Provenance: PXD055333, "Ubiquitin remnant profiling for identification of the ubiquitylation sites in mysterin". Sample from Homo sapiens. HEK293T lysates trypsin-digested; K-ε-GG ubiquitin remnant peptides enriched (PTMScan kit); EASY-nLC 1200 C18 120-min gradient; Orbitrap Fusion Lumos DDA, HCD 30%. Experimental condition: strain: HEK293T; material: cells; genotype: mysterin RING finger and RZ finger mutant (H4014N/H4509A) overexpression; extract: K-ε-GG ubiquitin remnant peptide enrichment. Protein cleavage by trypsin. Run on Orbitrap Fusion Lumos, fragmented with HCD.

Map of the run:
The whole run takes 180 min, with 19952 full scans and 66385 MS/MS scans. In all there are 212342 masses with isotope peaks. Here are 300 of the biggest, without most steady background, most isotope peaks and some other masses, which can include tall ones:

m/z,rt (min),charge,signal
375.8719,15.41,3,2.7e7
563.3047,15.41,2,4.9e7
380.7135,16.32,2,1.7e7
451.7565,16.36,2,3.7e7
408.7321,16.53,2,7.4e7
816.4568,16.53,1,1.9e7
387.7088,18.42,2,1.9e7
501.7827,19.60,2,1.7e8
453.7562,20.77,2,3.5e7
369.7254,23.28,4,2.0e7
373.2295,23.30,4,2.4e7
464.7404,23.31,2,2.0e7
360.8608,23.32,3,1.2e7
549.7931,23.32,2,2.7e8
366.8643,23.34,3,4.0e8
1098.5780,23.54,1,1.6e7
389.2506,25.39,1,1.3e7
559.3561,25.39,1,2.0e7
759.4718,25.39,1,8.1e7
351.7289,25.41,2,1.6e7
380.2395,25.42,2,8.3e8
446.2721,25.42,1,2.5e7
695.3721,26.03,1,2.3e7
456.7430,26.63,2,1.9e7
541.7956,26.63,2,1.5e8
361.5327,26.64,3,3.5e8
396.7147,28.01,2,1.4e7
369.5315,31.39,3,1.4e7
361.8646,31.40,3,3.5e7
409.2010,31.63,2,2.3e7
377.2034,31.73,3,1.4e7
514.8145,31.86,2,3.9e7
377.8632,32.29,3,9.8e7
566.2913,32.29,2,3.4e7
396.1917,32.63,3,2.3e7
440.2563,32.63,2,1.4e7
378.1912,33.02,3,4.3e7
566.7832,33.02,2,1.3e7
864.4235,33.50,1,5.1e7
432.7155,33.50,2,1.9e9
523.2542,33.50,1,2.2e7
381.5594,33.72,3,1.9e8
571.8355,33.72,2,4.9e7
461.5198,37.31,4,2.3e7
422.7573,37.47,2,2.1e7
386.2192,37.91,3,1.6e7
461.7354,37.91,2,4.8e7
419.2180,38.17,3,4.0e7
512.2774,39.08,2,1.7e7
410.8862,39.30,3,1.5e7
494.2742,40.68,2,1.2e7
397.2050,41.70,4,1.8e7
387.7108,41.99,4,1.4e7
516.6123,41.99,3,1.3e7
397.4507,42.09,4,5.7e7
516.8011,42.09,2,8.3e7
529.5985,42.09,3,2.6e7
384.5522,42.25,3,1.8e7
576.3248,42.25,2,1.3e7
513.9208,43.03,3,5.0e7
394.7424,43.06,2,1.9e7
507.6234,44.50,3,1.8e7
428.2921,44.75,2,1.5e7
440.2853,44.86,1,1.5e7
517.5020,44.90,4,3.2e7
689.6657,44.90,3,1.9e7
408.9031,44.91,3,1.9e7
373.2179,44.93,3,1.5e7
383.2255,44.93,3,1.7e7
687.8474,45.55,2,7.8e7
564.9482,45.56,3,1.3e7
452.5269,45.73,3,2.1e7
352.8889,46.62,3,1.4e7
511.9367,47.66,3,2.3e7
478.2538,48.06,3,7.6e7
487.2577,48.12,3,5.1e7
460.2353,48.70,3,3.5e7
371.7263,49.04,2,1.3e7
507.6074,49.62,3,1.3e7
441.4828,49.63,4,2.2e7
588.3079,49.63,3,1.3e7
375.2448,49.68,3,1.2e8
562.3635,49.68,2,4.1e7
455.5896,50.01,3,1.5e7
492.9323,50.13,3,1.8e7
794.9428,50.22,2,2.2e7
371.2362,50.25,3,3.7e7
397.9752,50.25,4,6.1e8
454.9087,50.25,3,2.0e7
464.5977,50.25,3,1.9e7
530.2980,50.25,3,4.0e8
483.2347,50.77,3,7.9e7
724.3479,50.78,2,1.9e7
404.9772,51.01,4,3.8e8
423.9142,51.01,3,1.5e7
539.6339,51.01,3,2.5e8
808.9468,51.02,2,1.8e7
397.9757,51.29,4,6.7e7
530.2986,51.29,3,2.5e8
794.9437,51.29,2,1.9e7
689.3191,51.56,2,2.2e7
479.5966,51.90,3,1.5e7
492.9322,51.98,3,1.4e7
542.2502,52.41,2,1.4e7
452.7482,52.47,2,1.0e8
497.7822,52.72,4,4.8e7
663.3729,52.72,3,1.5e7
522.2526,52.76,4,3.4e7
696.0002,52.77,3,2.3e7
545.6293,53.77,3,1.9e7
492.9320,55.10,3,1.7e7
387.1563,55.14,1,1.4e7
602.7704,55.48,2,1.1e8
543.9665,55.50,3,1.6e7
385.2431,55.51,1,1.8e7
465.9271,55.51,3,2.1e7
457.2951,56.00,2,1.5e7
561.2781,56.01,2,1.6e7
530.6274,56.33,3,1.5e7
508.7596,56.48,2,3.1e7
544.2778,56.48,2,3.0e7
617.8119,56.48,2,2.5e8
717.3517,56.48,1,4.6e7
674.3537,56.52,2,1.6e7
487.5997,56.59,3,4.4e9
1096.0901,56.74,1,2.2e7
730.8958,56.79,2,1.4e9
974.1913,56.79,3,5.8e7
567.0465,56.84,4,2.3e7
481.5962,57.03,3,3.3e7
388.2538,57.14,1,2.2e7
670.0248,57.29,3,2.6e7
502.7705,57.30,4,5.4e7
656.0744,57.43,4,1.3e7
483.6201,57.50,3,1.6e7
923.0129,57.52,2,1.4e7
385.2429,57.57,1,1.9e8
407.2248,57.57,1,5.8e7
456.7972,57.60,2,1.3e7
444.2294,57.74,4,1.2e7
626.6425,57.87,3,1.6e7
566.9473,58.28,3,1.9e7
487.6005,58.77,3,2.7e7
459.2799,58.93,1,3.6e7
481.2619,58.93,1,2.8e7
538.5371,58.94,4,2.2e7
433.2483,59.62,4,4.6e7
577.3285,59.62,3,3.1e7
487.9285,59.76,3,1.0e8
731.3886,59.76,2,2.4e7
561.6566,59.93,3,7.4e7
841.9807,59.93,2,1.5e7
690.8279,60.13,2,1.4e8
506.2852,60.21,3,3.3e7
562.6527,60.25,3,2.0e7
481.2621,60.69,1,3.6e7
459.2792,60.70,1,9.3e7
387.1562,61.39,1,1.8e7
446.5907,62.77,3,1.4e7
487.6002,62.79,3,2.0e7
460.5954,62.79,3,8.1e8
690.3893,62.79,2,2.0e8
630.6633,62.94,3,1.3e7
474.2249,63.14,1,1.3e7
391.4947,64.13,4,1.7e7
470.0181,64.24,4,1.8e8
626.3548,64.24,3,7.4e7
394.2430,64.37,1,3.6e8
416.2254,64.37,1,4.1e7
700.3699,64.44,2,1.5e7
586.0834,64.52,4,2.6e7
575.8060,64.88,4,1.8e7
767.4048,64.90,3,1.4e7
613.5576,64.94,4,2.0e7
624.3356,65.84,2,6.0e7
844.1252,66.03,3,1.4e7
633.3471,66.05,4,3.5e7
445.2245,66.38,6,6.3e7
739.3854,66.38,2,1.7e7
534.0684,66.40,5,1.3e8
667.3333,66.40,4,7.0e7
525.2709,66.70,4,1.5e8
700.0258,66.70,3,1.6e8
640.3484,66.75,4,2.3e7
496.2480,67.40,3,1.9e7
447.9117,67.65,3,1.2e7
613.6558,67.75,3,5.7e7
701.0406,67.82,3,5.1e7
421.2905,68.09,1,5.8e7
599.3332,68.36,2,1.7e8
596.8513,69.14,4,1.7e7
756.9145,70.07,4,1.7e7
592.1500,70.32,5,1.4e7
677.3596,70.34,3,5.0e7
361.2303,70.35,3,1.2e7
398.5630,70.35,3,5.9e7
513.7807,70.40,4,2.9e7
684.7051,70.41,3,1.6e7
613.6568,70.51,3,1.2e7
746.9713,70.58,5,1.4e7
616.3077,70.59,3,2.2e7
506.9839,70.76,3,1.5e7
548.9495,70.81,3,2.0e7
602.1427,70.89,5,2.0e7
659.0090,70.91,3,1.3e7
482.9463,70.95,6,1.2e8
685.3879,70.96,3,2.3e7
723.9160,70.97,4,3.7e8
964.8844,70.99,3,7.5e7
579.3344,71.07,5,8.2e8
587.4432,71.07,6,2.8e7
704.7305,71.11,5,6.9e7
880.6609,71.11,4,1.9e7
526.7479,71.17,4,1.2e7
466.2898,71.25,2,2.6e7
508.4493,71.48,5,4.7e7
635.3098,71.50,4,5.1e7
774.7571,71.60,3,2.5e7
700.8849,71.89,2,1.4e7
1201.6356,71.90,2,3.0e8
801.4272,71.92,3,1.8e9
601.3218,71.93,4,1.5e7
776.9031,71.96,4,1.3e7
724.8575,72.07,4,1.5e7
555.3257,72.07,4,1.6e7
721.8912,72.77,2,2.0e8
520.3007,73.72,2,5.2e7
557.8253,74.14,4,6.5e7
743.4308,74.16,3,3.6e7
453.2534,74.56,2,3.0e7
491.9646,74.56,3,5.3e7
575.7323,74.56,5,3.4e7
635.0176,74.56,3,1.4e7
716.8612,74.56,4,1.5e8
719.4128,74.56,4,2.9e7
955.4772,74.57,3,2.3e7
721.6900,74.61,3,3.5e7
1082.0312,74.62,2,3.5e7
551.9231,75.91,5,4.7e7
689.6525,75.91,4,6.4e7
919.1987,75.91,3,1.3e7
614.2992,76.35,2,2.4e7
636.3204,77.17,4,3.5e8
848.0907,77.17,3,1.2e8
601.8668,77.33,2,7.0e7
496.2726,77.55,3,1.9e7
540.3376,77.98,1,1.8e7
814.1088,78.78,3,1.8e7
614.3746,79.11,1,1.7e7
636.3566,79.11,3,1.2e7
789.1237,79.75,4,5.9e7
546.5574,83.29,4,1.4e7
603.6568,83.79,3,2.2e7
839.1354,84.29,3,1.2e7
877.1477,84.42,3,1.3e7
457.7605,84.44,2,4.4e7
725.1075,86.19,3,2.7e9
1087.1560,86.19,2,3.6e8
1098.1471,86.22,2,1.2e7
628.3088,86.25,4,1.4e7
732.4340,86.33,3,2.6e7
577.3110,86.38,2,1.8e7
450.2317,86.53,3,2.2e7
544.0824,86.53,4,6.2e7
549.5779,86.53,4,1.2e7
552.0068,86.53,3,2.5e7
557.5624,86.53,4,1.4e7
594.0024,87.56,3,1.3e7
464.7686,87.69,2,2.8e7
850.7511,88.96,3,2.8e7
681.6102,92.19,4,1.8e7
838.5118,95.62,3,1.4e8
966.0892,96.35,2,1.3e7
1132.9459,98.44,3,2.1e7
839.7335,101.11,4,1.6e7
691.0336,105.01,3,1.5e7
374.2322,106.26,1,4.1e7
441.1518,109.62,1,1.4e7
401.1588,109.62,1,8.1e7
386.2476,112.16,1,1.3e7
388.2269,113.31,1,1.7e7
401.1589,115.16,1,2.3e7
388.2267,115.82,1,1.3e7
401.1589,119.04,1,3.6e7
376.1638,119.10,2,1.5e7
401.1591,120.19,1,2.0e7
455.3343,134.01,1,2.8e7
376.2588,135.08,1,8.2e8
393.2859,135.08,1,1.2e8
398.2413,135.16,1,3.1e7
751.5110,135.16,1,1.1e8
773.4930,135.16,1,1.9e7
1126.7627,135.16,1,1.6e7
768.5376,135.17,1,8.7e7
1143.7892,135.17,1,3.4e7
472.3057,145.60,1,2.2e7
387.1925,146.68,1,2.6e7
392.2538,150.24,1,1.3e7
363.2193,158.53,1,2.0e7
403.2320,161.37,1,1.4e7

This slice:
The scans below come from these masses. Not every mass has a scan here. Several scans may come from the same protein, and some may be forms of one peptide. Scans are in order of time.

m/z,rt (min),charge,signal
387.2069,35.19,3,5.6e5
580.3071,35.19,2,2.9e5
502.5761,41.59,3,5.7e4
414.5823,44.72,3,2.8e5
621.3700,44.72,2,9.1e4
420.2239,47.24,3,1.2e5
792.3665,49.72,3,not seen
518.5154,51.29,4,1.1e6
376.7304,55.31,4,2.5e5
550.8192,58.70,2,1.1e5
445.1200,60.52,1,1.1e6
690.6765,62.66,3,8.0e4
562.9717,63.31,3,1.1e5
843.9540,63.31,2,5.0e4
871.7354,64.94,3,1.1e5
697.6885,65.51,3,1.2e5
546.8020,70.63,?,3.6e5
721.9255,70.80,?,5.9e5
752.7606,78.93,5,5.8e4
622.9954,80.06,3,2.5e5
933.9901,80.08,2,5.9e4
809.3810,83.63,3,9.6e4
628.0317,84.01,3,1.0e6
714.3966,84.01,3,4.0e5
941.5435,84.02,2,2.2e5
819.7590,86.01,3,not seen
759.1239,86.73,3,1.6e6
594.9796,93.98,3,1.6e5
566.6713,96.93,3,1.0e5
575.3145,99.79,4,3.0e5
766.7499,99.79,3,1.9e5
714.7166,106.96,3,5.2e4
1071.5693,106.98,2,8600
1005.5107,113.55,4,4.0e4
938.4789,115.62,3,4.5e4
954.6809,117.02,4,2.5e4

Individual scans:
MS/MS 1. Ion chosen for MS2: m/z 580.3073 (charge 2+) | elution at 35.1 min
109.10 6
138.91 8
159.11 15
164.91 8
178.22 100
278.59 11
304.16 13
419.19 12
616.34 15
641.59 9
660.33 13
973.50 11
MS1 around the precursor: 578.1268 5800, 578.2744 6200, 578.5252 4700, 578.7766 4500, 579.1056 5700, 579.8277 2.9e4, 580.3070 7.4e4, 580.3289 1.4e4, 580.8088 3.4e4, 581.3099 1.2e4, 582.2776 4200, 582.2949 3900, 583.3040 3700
Candidates, best first:
1. SVAK(+114.04)LQDER | 0.99
Matched peaks:
159.11,a2
304.16,y2
419.19,y3
660.33,y5
973.50,y7

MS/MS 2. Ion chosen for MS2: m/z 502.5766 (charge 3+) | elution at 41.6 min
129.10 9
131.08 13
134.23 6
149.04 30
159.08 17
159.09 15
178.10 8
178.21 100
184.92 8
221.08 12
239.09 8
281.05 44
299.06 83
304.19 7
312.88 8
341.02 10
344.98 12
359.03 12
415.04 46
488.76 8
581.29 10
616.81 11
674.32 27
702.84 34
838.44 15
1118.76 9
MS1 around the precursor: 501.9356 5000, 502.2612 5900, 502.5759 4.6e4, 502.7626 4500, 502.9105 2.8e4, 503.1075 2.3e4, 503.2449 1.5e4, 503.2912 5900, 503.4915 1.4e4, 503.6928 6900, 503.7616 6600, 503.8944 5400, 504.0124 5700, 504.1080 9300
Candidates, best first: unidentified

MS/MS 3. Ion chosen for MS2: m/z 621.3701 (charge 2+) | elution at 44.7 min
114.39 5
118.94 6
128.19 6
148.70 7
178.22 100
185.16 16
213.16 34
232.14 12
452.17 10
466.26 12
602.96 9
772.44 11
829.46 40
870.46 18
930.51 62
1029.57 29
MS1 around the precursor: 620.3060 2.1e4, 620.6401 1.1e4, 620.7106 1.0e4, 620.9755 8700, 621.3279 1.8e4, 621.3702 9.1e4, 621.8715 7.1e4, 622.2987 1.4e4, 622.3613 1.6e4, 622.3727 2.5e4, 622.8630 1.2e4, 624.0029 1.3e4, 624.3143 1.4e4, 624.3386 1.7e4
Candidates, best first:
1. VLVTGAGK(+114.04)GIGR | 0.90
Matched peaks:
185.16,a2
213.16,b2
232.14,y2
772.44,y7
829.46,y8
930.51,y9
1029.57,y10

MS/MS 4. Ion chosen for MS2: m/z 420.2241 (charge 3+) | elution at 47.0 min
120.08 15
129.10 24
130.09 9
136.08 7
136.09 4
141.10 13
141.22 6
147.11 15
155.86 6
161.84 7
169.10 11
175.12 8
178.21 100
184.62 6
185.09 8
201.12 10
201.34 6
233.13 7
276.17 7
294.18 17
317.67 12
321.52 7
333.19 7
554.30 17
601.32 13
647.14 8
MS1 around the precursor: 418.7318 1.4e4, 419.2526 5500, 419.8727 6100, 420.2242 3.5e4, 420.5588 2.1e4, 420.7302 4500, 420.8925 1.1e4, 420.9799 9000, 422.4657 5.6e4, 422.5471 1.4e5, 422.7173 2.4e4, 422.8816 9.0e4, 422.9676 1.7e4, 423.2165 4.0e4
Candidates, best first: no reliable match

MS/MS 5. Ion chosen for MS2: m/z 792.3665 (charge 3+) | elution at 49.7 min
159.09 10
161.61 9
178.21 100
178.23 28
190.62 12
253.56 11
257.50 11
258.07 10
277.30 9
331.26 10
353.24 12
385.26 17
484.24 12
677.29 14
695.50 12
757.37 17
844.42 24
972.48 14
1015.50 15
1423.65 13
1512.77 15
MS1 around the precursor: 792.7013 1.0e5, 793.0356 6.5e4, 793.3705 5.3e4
Candidates, best first:
1. WC(+57.02)DC(+57.02)KLPNSK(+114.04)QSQDEPLR | 0.80
2. WC(+57.02)DC(+57.02)K(+114.04)LPNSKQSQDEPLR | 0.05
Positional isomers that this scan does not fully resolve.
Matched peaks (top candidate):
159.09,imm. W
385.26,y3
844.42,y7
972.48,y8

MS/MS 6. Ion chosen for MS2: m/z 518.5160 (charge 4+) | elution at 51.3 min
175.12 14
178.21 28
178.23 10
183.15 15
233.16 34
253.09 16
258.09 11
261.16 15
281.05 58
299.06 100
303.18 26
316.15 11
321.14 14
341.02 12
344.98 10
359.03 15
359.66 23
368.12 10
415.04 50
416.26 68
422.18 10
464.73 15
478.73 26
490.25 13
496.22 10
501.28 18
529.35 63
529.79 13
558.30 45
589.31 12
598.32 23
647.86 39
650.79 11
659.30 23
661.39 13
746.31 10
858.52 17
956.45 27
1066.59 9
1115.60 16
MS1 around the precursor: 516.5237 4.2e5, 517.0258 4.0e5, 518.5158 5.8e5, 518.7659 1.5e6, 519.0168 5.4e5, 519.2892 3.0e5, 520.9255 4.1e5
Candidates, best first:
1. HDDKYSPLPC(+57.02)SK(+114.04)IIQR | 0.99
Matched peaks:
175.12,y1
253.09,b2
258.09,internal PC(+57.02)
303.18,y2
321.14,b5-H2O²⁺
368.12,b3
416.26,y3
422.18,b7²⁺
478.73,b8²⁺
496.22,b4
529.35,y4
558.30,y8²⁺
650.79,b11²⁺
746.31,b6
858.52,y6
956.45,b8
1115.60,y8

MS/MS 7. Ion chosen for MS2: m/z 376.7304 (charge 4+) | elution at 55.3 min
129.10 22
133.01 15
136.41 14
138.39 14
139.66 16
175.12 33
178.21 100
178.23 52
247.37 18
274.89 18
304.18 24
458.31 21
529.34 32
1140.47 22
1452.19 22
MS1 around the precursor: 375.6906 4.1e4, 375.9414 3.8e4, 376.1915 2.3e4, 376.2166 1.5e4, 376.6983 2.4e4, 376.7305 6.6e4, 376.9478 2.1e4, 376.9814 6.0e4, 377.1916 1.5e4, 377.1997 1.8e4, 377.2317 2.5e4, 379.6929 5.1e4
Candidates, best first:
1. KYASGLLK(+114.04)AGLIR | 0.75
2. K(+114.04)YASGLLKAGLIR | 0.15
Positional isomers that this scan does not fully resolve.
Matched peaks (top candidate):
175.12,y1
458.31,y4
529.34,y5

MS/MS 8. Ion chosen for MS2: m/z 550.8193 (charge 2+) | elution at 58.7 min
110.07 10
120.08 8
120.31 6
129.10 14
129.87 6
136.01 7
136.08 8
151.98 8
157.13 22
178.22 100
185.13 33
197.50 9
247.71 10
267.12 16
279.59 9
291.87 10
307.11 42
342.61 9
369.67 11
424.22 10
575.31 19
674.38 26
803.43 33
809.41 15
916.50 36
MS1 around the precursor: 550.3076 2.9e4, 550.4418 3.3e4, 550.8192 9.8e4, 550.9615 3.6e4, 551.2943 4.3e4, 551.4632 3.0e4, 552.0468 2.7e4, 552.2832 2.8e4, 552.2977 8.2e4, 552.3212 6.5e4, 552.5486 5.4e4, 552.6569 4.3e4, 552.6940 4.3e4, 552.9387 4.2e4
Candidates, best first:
1. ALLEVVQSGGK | 0.90
Matched peaks:
129.10,y1-H2O
157.13,a2
185.13,b2
575.31,y6
674.38,y7
803.43,y8
916.50,y9

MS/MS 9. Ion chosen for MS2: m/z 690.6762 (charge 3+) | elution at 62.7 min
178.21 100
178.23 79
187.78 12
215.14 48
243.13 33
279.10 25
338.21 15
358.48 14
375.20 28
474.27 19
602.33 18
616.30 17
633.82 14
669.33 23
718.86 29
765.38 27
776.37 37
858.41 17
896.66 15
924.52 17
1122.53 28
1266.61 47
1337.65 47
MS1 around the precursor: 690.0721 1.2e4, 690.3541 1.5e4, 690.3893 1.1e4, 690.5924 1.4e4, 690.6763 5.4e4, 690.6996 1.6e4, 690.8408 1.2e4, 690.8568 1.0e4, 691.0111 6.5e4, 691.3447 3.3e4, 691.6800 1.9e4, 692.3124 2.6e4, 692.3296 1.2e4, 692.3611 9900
Candidates, best first:
1. ELLYDVAGSDK(+114.04)YQVNNK | 0.99
Matched peaks:
215.14,a2
243.13,b2
279.10,internal YD
338.21,b3-H2O
375.20,y3
474.27,y4
602.33,y5
616.30,b5-H2O
669.33,y11²⁺
718.86,y12²⁺
765.38,y6
776.37,y13²⁺
1122.53,y8
1266.61,y10
1337.65,y11

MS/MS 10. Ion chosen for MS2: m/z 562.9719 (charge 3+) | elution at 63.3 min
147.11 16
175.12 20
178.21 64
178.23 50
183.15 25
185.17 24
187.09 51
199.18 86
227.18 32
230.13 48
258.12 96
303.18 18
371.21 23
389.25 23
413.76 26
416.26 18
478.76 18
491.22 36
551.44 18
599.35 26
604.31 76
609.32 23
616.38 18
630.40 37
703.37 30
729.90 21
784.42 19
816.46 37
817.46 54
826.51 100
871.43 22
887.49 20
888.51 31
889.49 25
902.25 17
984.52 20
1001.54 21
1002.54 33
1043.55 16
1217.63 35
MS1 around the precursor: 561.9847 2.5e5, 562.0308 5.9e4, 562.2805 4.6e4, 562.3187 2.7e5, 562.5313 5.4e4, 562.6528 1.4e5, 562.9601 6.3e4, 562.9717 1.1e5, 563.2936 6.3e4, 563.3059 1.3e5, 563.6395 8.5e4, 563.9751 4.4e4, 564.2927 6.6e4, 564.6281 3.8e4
Candidates, best first:
1. AWLVSSGC(+57.02)PLQVK(+114.04)K | 0.95
Matched peaks:
147.11,y1
230.13,a2
258.12,b2
371.21,b3
389.25,y2
413.76,y6²⁺
599.35,y4-NH3
609.32,y10²⁺
616.38,y4
826.51,y6
1217.63,y10

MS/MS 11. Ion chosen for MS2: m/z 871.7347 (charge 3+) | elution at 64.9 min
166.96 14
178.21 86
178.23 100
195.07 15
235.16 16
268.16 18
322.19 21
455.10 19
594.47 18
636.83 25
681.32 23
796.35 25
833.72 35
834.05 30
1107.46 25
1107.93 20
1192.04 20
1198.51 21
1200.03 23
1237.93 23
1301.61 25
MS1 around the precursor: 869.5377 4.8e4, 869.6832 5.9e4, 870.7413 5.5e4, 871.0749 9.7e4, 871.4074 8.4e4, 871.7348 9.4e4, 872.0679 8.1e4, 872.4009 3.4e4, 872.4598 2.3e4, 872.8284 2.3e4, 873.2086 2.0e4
Candidates, best first:
1. LTALDYHNPAGFNC(+57.02)K(+114.04)DETEFR picked at isotope +1 | 0.90
Matched peaks:
268.16,b3-H2O
322.19,y2
681.32,y5
796.35,y6
1107.46,y17²⁺
1198.51,y8

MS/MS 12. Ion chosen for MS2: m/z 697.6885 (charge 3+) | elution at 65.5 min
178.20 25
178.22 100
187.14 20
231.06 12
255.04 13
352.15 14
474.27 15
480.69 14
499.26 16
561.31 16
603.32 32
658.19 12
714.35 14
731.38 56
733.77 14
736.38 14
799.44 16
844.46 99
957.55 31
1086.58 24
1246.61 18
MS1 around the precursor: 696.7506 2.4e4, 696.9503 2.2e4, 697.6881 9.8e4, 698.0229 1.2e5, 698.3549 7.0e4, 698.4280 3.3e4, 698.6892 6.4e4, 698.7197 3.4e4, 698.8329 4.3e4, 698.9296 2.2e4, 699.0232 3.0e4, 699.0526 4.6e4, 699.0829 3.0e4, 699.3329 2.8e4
Candidates, best first:
1. LTNSQTSLC(+57.02)EILQEK(+114.04)GR | 0.90
Matched peaks:
187.14,a2
474.27,y3
603.32,y4
714.35,b7-H2O
731.38,y5
844.46,y6
957.55,y7
1086.58,y8
1246.61,y9

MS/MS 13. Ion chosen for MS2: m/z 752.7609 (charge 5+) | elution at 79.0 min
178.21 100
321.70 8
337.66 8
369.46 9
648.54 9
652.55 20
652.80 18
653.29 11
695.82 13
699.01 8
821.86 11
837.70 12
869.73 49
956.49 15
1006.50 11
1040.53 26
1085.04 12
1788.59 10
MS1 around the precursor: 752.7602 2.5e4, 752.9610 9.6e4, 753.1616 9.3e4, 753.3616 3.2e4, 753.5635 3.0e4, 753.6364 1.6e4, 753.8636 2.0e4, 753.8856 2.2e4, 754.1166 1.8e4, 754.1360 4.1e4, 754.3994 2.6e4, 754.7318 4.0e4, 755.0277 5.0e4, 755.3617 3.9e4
Candidates, best first:
1. KYFLC(+57.02)LASGIPC(+57.02)VSHVWVHDSC(+57.02)HANQLQNYR | 0.60
Matched peaks:
695.82,y11²⁺
821.86,y13²⁺
869.73,y21³⁺
1006.50,y8
1040.53,b9

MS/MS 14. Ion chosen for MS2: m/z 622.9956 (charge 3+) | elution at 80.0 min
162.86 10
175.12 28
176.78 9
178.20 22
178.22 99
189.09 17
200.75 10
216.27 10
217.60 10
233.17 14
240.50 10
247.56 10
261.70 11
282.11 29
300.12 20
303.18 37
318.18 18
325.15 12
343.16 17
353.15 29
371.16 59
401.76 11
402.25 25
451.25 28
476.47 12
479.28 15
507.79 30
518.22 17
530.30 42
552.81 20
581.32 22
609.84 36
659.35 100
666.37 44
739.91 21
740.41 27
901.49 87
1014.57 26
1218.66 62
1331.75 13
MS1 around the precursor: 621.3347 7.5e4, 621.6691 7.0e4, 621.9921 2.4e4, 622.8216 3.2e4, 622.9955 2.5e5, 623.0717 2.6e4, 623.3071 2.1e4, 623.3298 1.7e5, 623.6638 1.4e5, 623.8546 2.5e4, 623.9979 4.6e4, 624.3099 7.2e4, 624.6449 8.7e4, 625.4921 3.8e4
Candidates, best first:
1. ESTAFLGFLK(+114.04)EQVQR | 0.99
Matched peaks:
175.12,y1
189.09,a2
300.12,b3-H2O
303.18,y2
318.18,internal FLG
371.16,b4-H2O
402.25,y3
451.25,y6²⁺
507.79,y7²⁺
518.22,b5-H2O
530.30,y4
581.32,y8²⁺
609.84,y9²⁺
659.35,y5
666.37,y10²⁺
739.91,y11²⁺
740.41,y11²⁺ isotope
901.49,y6
1014.57,y7
1218.66,y9
1331.75,y10

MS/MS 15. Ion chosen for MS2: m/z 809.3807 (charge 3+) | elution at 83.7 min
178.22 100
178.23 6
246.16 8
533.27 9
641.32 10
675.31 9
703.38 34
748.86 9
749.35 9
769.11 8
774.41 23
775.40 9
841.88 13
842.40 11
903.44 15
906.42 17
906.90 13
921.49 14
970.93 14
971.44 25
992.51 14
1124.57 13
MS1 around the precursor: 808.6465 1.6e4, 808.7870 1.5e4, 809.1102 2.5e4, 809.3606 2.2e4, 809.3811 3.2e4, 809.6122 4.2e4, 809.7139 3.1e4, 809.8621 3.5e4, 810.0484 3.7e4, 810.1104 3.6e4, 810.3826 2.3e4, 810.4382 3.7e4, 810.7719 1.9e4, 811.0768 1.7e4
Candidates, best first:
1. K(+114.04)IC(+57.02)ALDDNVC(+57.02)MAFAGLTADAR | 0.90
Matched peaks:
246.16,y2
533.27,y5
703.38,y7
748.86,y14²⁺
774.41,y8
921.49,y9
992.51,y10

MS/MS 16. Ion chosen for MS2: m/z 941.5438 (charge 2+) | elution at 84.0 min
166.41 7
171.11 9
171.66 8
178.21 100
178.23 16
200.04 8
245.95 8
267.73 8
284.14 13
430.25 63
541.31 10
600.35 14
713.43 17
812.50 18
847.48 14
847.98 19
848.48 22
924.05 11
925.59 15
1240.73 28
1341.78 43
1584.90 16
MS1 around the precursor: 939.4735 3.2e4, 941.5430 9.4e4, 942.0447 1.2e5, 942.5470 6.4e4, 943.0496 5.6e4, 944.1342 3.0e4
Candidates, best first:
1. AVQK(+114.04)TSDLIVLGLPWK | 0.99
Matched peaks:
171.11,b2
284.14,internal PW
430.25,y3
541.31,b4
600.35,y5
713.43,y6
812.50,y7
847.48,y14-H2O²⁺
847.98,y14-NH3²⁺
848.48,y14-NH3²⁺ isotope
925.59,y8
1240.73,y11
1341.78,y12

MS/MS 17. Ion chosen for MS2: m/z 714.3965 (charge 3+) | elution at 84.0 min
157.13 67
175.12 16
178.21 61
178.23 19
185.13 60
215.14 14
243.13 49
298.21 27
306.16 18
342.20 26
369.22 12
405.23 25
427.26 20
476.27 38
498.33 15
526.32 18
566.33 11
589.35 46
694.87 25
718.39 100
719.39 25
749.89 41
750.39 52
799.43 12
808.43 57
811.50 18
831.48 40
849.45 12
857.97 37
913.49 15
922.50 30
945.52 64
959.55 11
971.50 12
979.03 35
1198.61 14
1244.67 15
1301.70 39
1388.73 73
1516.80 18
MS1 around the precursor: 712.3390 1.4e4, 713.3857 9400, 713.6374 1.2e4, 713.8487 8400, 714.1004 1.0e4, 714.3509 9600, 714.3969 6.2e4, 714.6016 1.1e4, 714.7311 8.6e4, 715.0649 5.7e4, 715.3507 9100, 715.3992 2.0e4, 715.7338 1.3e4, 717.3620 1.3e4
Candidates, best first:
1. ALLEVVQSGGK(+114.04)NIELAVMR | 0.99
Matched peaks:
157.13,a2
175.12,y1
185.13,b2
215.14,internal LE-CO
243.13,internal LE
298.21,b3
306.16,y2
342.20,internal LEV
405.23,y3
427.26,b4
476.27,y4
498.33,a5
526.32,b5
589.35,y5
694.87,y12²⁺
718.39,y6
749.89,y13-H2O²⁺
750.39,y13-NH3²⁺
799.43,y14-H2O²⁺
808.43,y14²⁺
831.48,y7
849.45,y15-NH3²⁺
857.97,y15²⁺
913.49,y16-H2O²⁺
922.50,y16²⁺
945.52,y8
979.03,y17²⁺
1244.67,y10
1301.70,y11
1388.73,y12
1516.80,y13

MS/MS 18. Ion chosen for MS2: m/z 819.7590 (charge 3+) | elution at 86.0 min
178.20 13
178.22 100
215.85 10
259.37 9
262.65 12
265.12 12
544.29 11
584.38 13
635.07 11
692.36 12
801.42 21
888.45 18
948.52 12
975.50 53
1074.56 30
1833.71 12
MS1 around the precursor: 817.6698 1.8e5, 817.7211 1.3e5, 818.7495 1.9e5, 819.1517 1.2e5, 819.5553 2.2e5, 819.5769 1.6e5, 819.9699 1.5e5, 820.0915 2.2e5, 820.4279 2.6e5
Candidates, best first:
1. EYIDHLK(+114.04)AWLVSSGC(+57.02)PLQVK | 0.90
Matched peaks:
265.12,a2
584.38,y5
692.36,b10²⁺
801.42,y7
975.50,y9
1074.56,y10

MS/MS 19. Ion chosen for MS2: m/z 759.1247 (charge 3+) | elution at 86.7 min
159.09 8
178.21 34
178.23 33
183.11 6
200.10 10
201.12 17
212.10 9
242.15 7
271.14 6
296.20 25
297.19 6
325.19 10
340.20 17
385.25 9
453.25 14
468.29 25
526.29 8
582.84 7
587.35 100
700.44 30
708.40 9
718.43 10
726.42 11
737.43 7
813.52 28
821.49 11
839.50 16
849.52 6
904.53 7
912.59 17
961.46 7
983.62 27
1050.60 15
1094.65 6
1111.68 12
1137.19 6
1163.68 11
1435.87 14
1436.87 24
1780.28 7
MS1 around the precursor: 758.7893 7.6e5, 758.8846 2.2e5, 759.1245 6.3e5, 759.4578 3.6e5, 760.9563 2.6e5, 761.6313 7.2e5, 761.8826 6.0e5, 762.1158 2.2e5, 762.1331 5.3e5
Candidates, best first: no reliable match

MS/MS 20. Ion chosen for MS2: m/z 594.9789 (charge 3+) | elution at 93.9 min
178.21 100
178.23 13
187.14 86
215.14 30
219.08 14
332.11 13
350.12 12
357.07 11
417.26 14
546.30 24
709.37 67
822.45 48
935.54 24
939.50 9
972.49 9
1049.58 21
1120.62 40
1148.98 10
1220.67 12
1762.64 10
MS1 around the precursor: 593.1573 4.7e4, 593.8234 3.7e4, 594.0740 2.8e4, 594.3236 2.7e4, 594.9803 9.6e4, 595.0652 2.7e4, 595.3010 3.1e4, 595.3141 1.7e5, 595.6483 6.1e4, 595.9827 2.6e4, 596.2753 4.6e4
Candidates, best first:
1. TLMSMVANLLYEK(+114.04)R | 0.99
Matched peaks:
187.14,a2
215.14,b2
332.11,internal MSM-H2O
350.12,internal MSM
417.26,y2
546.30,y3
709.37,y4
822.45,y5
935.54,y6
1049.58,y7
1120.62,y8

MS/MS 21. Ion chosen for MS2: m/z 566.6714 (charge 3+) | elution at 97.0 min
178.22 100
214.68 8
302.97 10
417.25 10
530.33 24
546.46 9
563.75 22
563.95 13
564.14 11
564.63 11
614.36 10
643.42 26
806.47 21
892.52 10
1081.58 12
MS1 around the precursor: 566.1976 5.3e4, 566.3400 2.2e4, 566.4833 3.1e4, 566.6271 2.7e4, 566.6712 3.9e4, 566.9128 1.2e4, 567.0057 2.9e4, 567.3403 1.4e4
Candidates, best first:
1. LKNLYFLYLIELR | 0.90
Matched peaks:
417.25,y3
530.33,y4
614.36,b5-H2O
643.42,y5
806.47,y6
892.52,b7

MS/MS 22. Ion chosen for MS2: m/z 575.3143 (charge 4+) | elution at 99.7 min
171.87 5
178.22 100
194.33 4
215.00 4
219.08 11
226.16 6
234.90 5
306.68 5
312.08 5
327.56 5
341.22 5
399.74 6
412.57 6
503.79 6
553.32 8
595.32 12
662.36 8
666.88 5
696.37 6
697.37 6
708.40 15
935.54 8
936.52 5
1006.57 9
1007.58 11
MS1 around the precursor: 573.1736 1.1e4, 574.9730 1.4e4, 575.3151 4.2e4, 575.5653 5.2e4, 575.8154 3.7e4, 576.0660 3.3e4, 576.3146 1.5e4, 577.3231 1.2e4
Candidates, best first:
1. QIKPYTLMSMVANLLYEKR | 0.90
Matched peaks:
306.68,b5-H2O²⁺
341.22,internal NLL
503.79,y8²⁺
553.32,y9²⁺
595.32,y4
662.36,y11²⁺
708.40,y5
935.54,y7
1006.57,y8
1007.58,y8 isotope

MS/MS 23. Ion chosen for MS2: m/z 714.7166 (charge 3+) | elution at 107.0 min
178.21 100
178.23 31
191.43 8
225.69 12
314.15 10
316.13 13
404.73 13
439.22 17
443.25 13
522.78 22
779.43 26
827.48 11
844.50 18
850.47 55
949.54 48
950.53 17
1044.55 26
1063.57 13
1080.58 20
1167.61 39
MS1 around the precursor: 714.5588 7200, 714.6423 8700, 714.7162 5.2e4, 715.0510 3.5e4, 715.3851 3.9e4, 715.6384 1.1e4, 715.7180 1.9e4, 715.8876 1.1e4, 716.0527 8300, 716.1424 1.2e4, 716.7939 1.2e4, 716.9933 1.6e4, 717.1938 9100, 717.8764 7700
Against scan 22, the neutral mass is about 156.10 Da lighter. Shifted by that mass: that scan's y4 to 439.22 (y3 here), y7 to 779.43 (y6 here), y8 to 850.47 (y7 here).
Candidates, best first:
1. QIKPYTLMSMVANLLYEK | 0.90
Matched peaks:
439.22,y3
522.78,b9-H2O²⁺
779.43,y6
827.48,b7-NH3
844.50,b7
850.47,y7
949.54,y8
1044.55,b9-H2O
1063.57,y9-NH3
1080.58,y9
1167.61,y10

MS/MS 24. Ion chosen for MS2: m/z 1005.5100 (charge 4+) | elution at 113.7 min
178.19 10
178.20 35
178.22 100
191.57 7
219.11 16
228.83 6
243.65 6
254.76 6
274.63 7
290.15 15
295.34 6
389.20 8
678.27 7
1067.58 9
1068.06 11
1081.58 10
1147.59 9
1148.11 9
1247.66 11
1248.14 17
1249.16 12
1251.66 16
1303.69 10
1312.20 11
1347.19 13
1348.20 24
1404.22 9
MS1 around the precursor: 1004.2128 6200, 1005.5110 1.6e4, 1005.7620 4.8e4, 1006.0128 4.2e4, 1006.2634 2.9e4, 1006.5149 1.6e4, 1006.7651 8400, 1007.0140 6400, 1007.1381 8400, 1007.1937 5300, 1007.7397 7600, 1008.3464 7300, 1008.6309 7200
Candidates, best first:
1. AFAFVTFADDQIAQSLC(+57.02)GEDLIIK(+114.04)GISVHISNAEPK | 0.60
Matched peaks:
219.11,b2
290.15,b3
1067.58,y19²⁺
1081.58,y10
1147.59,y20²⁺
1247.66,y22²⁺
1251.66,y12
1347.19,y24²⁺

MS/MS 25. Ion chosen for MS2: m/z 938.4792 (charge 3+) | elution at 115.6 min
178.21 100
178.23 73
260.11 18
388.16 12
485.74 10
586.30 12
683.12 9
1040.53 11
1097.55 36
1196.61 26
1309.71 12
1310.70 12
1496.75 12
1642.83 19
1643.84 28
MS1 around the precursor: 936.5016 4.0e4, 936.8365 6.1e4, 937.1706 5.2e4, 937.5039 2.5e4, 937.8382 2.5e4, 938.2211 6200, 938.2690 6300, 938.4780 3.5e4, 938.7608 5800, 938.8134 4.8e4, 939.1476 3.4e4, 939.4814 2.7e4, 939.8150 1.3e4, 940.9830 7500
Candidates, best first:
1. MQQIEEVSILFADIVGFTK(+114.04)MSANK | 0.85
Matched peaks:
260.11,b2
388.16,b3
1040.53,y8
1097.55,y9
1196.61,y10
1309.71,y11
1642.83,y14
1643.84,y14 isotope

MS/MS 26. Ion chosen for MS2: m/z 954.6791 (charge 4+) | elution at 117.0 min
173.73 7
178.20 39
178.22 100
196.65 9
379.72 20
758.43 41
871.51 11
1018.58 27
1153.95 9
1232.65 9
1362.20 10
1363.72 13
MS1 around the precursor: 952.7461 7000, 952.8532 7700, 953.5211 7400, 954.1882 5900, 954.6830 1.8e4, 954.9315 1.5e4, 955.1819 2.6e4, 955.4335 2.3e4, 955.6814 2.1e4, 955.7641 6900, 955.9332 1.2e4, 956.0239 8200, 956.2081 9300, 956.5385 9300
Candidates, best first:
1. C(+57.02)TEDMTEDELREFFSQYGDVMDVFIPK(+114.04)PFR | 0.60
Matched peaks:
379.72,y5²⁺
758.43,y5
871.51,y6
1018.58,y7
1363.72,y10

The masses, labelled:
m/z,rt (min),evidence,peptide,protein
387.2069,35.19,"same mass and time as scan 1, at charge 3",SVAK(+114.04)LQDER,PSMA7 (or a close relative)
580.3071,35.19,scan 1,SVAK(+114.04)LQDER,PSMA7 (or a close relative)
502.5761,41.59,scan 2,no label,-
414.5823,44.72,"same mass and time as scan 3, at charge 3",VLVTGAGK(+114.04)GIGR,DCXR
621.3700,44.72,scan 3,VLVTGAGK(+114.04)GIGR,DCXR
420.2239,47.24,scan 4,no label,-
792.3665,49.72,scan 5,WC(+57.02)DC(+57.02)KLPNSK(+114.04)QSQDEPLR (site uncertain),TARDBP
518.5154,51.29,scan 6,HDDKYSPLPC(+57.02)SK(+114.04)IIQR,PLAAT3
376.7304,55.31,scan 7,KYASGLLK(+114.04)AGLIR (site uncertain),DVL2
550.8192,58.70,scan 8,ALLEVVQSGGK,PSMA7 (or a close relative)
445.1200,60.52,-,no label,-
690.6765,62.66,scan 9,ELLYDVAGSDK(+114.04)YQVNNK,PLAAT3
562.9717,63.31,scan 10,AWLVSSGC(+57.02)PLQVK(+114.04)K,SUGP2
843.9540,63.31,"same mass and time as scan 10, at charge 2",AWLVSSGC(+57.02)PLQVK(+114.04)K,SUGP2
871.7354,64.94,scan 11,LTALDYHNPAGFNC(+57.02)K(+114.04)DETEFR picked at isotope +1,RTRAF
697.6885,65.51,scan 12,LTNSQTSLC(+57.02)EILQEK(+114.04)GR,ADCY9
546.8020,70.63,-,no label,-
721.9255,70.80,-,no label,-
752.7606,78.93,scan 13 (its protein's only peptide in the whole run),KYFLC(+57.02)LASGIPC(+57.02)VSHVWVHDSC(+57.02)HANQLQNYR (uncertain),"TP53BP1, if the peptide is right (rests on one peptide)"
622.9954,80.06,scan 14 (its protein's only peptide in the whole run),ESTAFLGFLK(+114.04)EQVQR,ATG9A (rests on one peptide)
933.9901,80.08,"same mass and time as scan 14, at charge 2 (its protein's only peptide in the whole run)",ESTAFLGFLK(+114.04)EQVQR,ATG9A (rests on one peptide)
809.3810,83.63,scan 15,K(+114.04)IC(+57.02)ALDDNVC(+57.02)MAFAGLTADAR,PSMA7
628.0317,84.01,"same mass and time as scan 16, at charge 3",AVQK(+114.04)TSDLIVLGLPWK,TARDBP
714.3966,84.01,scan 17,ALLEVVQSGGK(+114.04)NIELAVMR,PSMA7
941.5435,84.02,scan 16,AVQK(+114.04)TSDLIVLGLPWK,TARDBP
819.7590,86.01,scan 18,EYIDHLK(+114.04)AWLVSSGC(+57.02)PLQVK,SUGP2
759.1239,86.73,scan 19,no label,-
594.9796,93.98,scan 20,TLMSMVANLLYEK(+114.04)R,PSMB3
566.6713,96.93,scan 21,LKNLYFLYLIELR,ERO1A (or a close relative)
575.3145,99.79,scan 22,QIKPYTLMSMVANLLYEKR,PSMB3
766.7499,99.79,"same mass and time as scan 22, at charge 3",QIKPYTLMSMVANLLYEKR,PSMB3
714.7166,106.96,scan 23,QIKPYTLMSMVANLLYEK,PSMB3
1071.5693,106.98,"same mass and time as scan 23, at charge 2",QIKPYTLMSMVANLLYEK,PSMB3
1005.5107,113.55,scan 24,AFAFVTFADDQIAQSLC(+57.02)GEDLIIK(+114.04)GISVHISNAEPK (uncertain),"TARDBP, if the peptide is right"
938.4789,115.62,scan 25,MQQIEEVSILFADIVGFTK(+114.04)MSANK,ADCY9
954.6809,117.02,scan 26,C(+57.02)TEDMTEDELREFFSQYGDVMDVFIPK(+114.04)PFR (uncertain),"TARDBP, if the peptide is right"

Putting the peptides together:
- Scans 1, 8, 15 and 17: 4 peptides of Proteasome subunit alpha type-7 (PSMA7, O14818). These scans cover residues 49-57, 61-81 and 194-212 of its 248 residues. 2 of the peptides could also come from a close relative.
- Scans 5 and 16: 2 peptides of TAR DNA-binding protein 43 (TARDBP, Q13148). These scans cover residues 99-114 and 172-189 of its 414 residues. Scans 24 and 26 may belong here too.
- Scans 6 and 9: 2 peptides of Phospholipase A and acyltransferase 3 (PLAAT3, P53816). These scans cover residues 63-95 of its 162 residues.
- Scans 10 and 18: 2 peptides of SURP and G-patch domain-containing protein 2 (SUGP2, Q8IX01). These scans cover residues 526-546 of its 1082 residues.
- Scans 12 and 25: 2 peptides of Adenylate cyclase type 9 (ADCY9, O60503). These scans cover residues 387-410 and 685-701 of its 1353 residues.
- Scans 20, 22 and 23: 3 peptides of Proteasome subunit beta type-3 (PSMB3, P49720). These scans cover residues 81-99 of its 205 residues.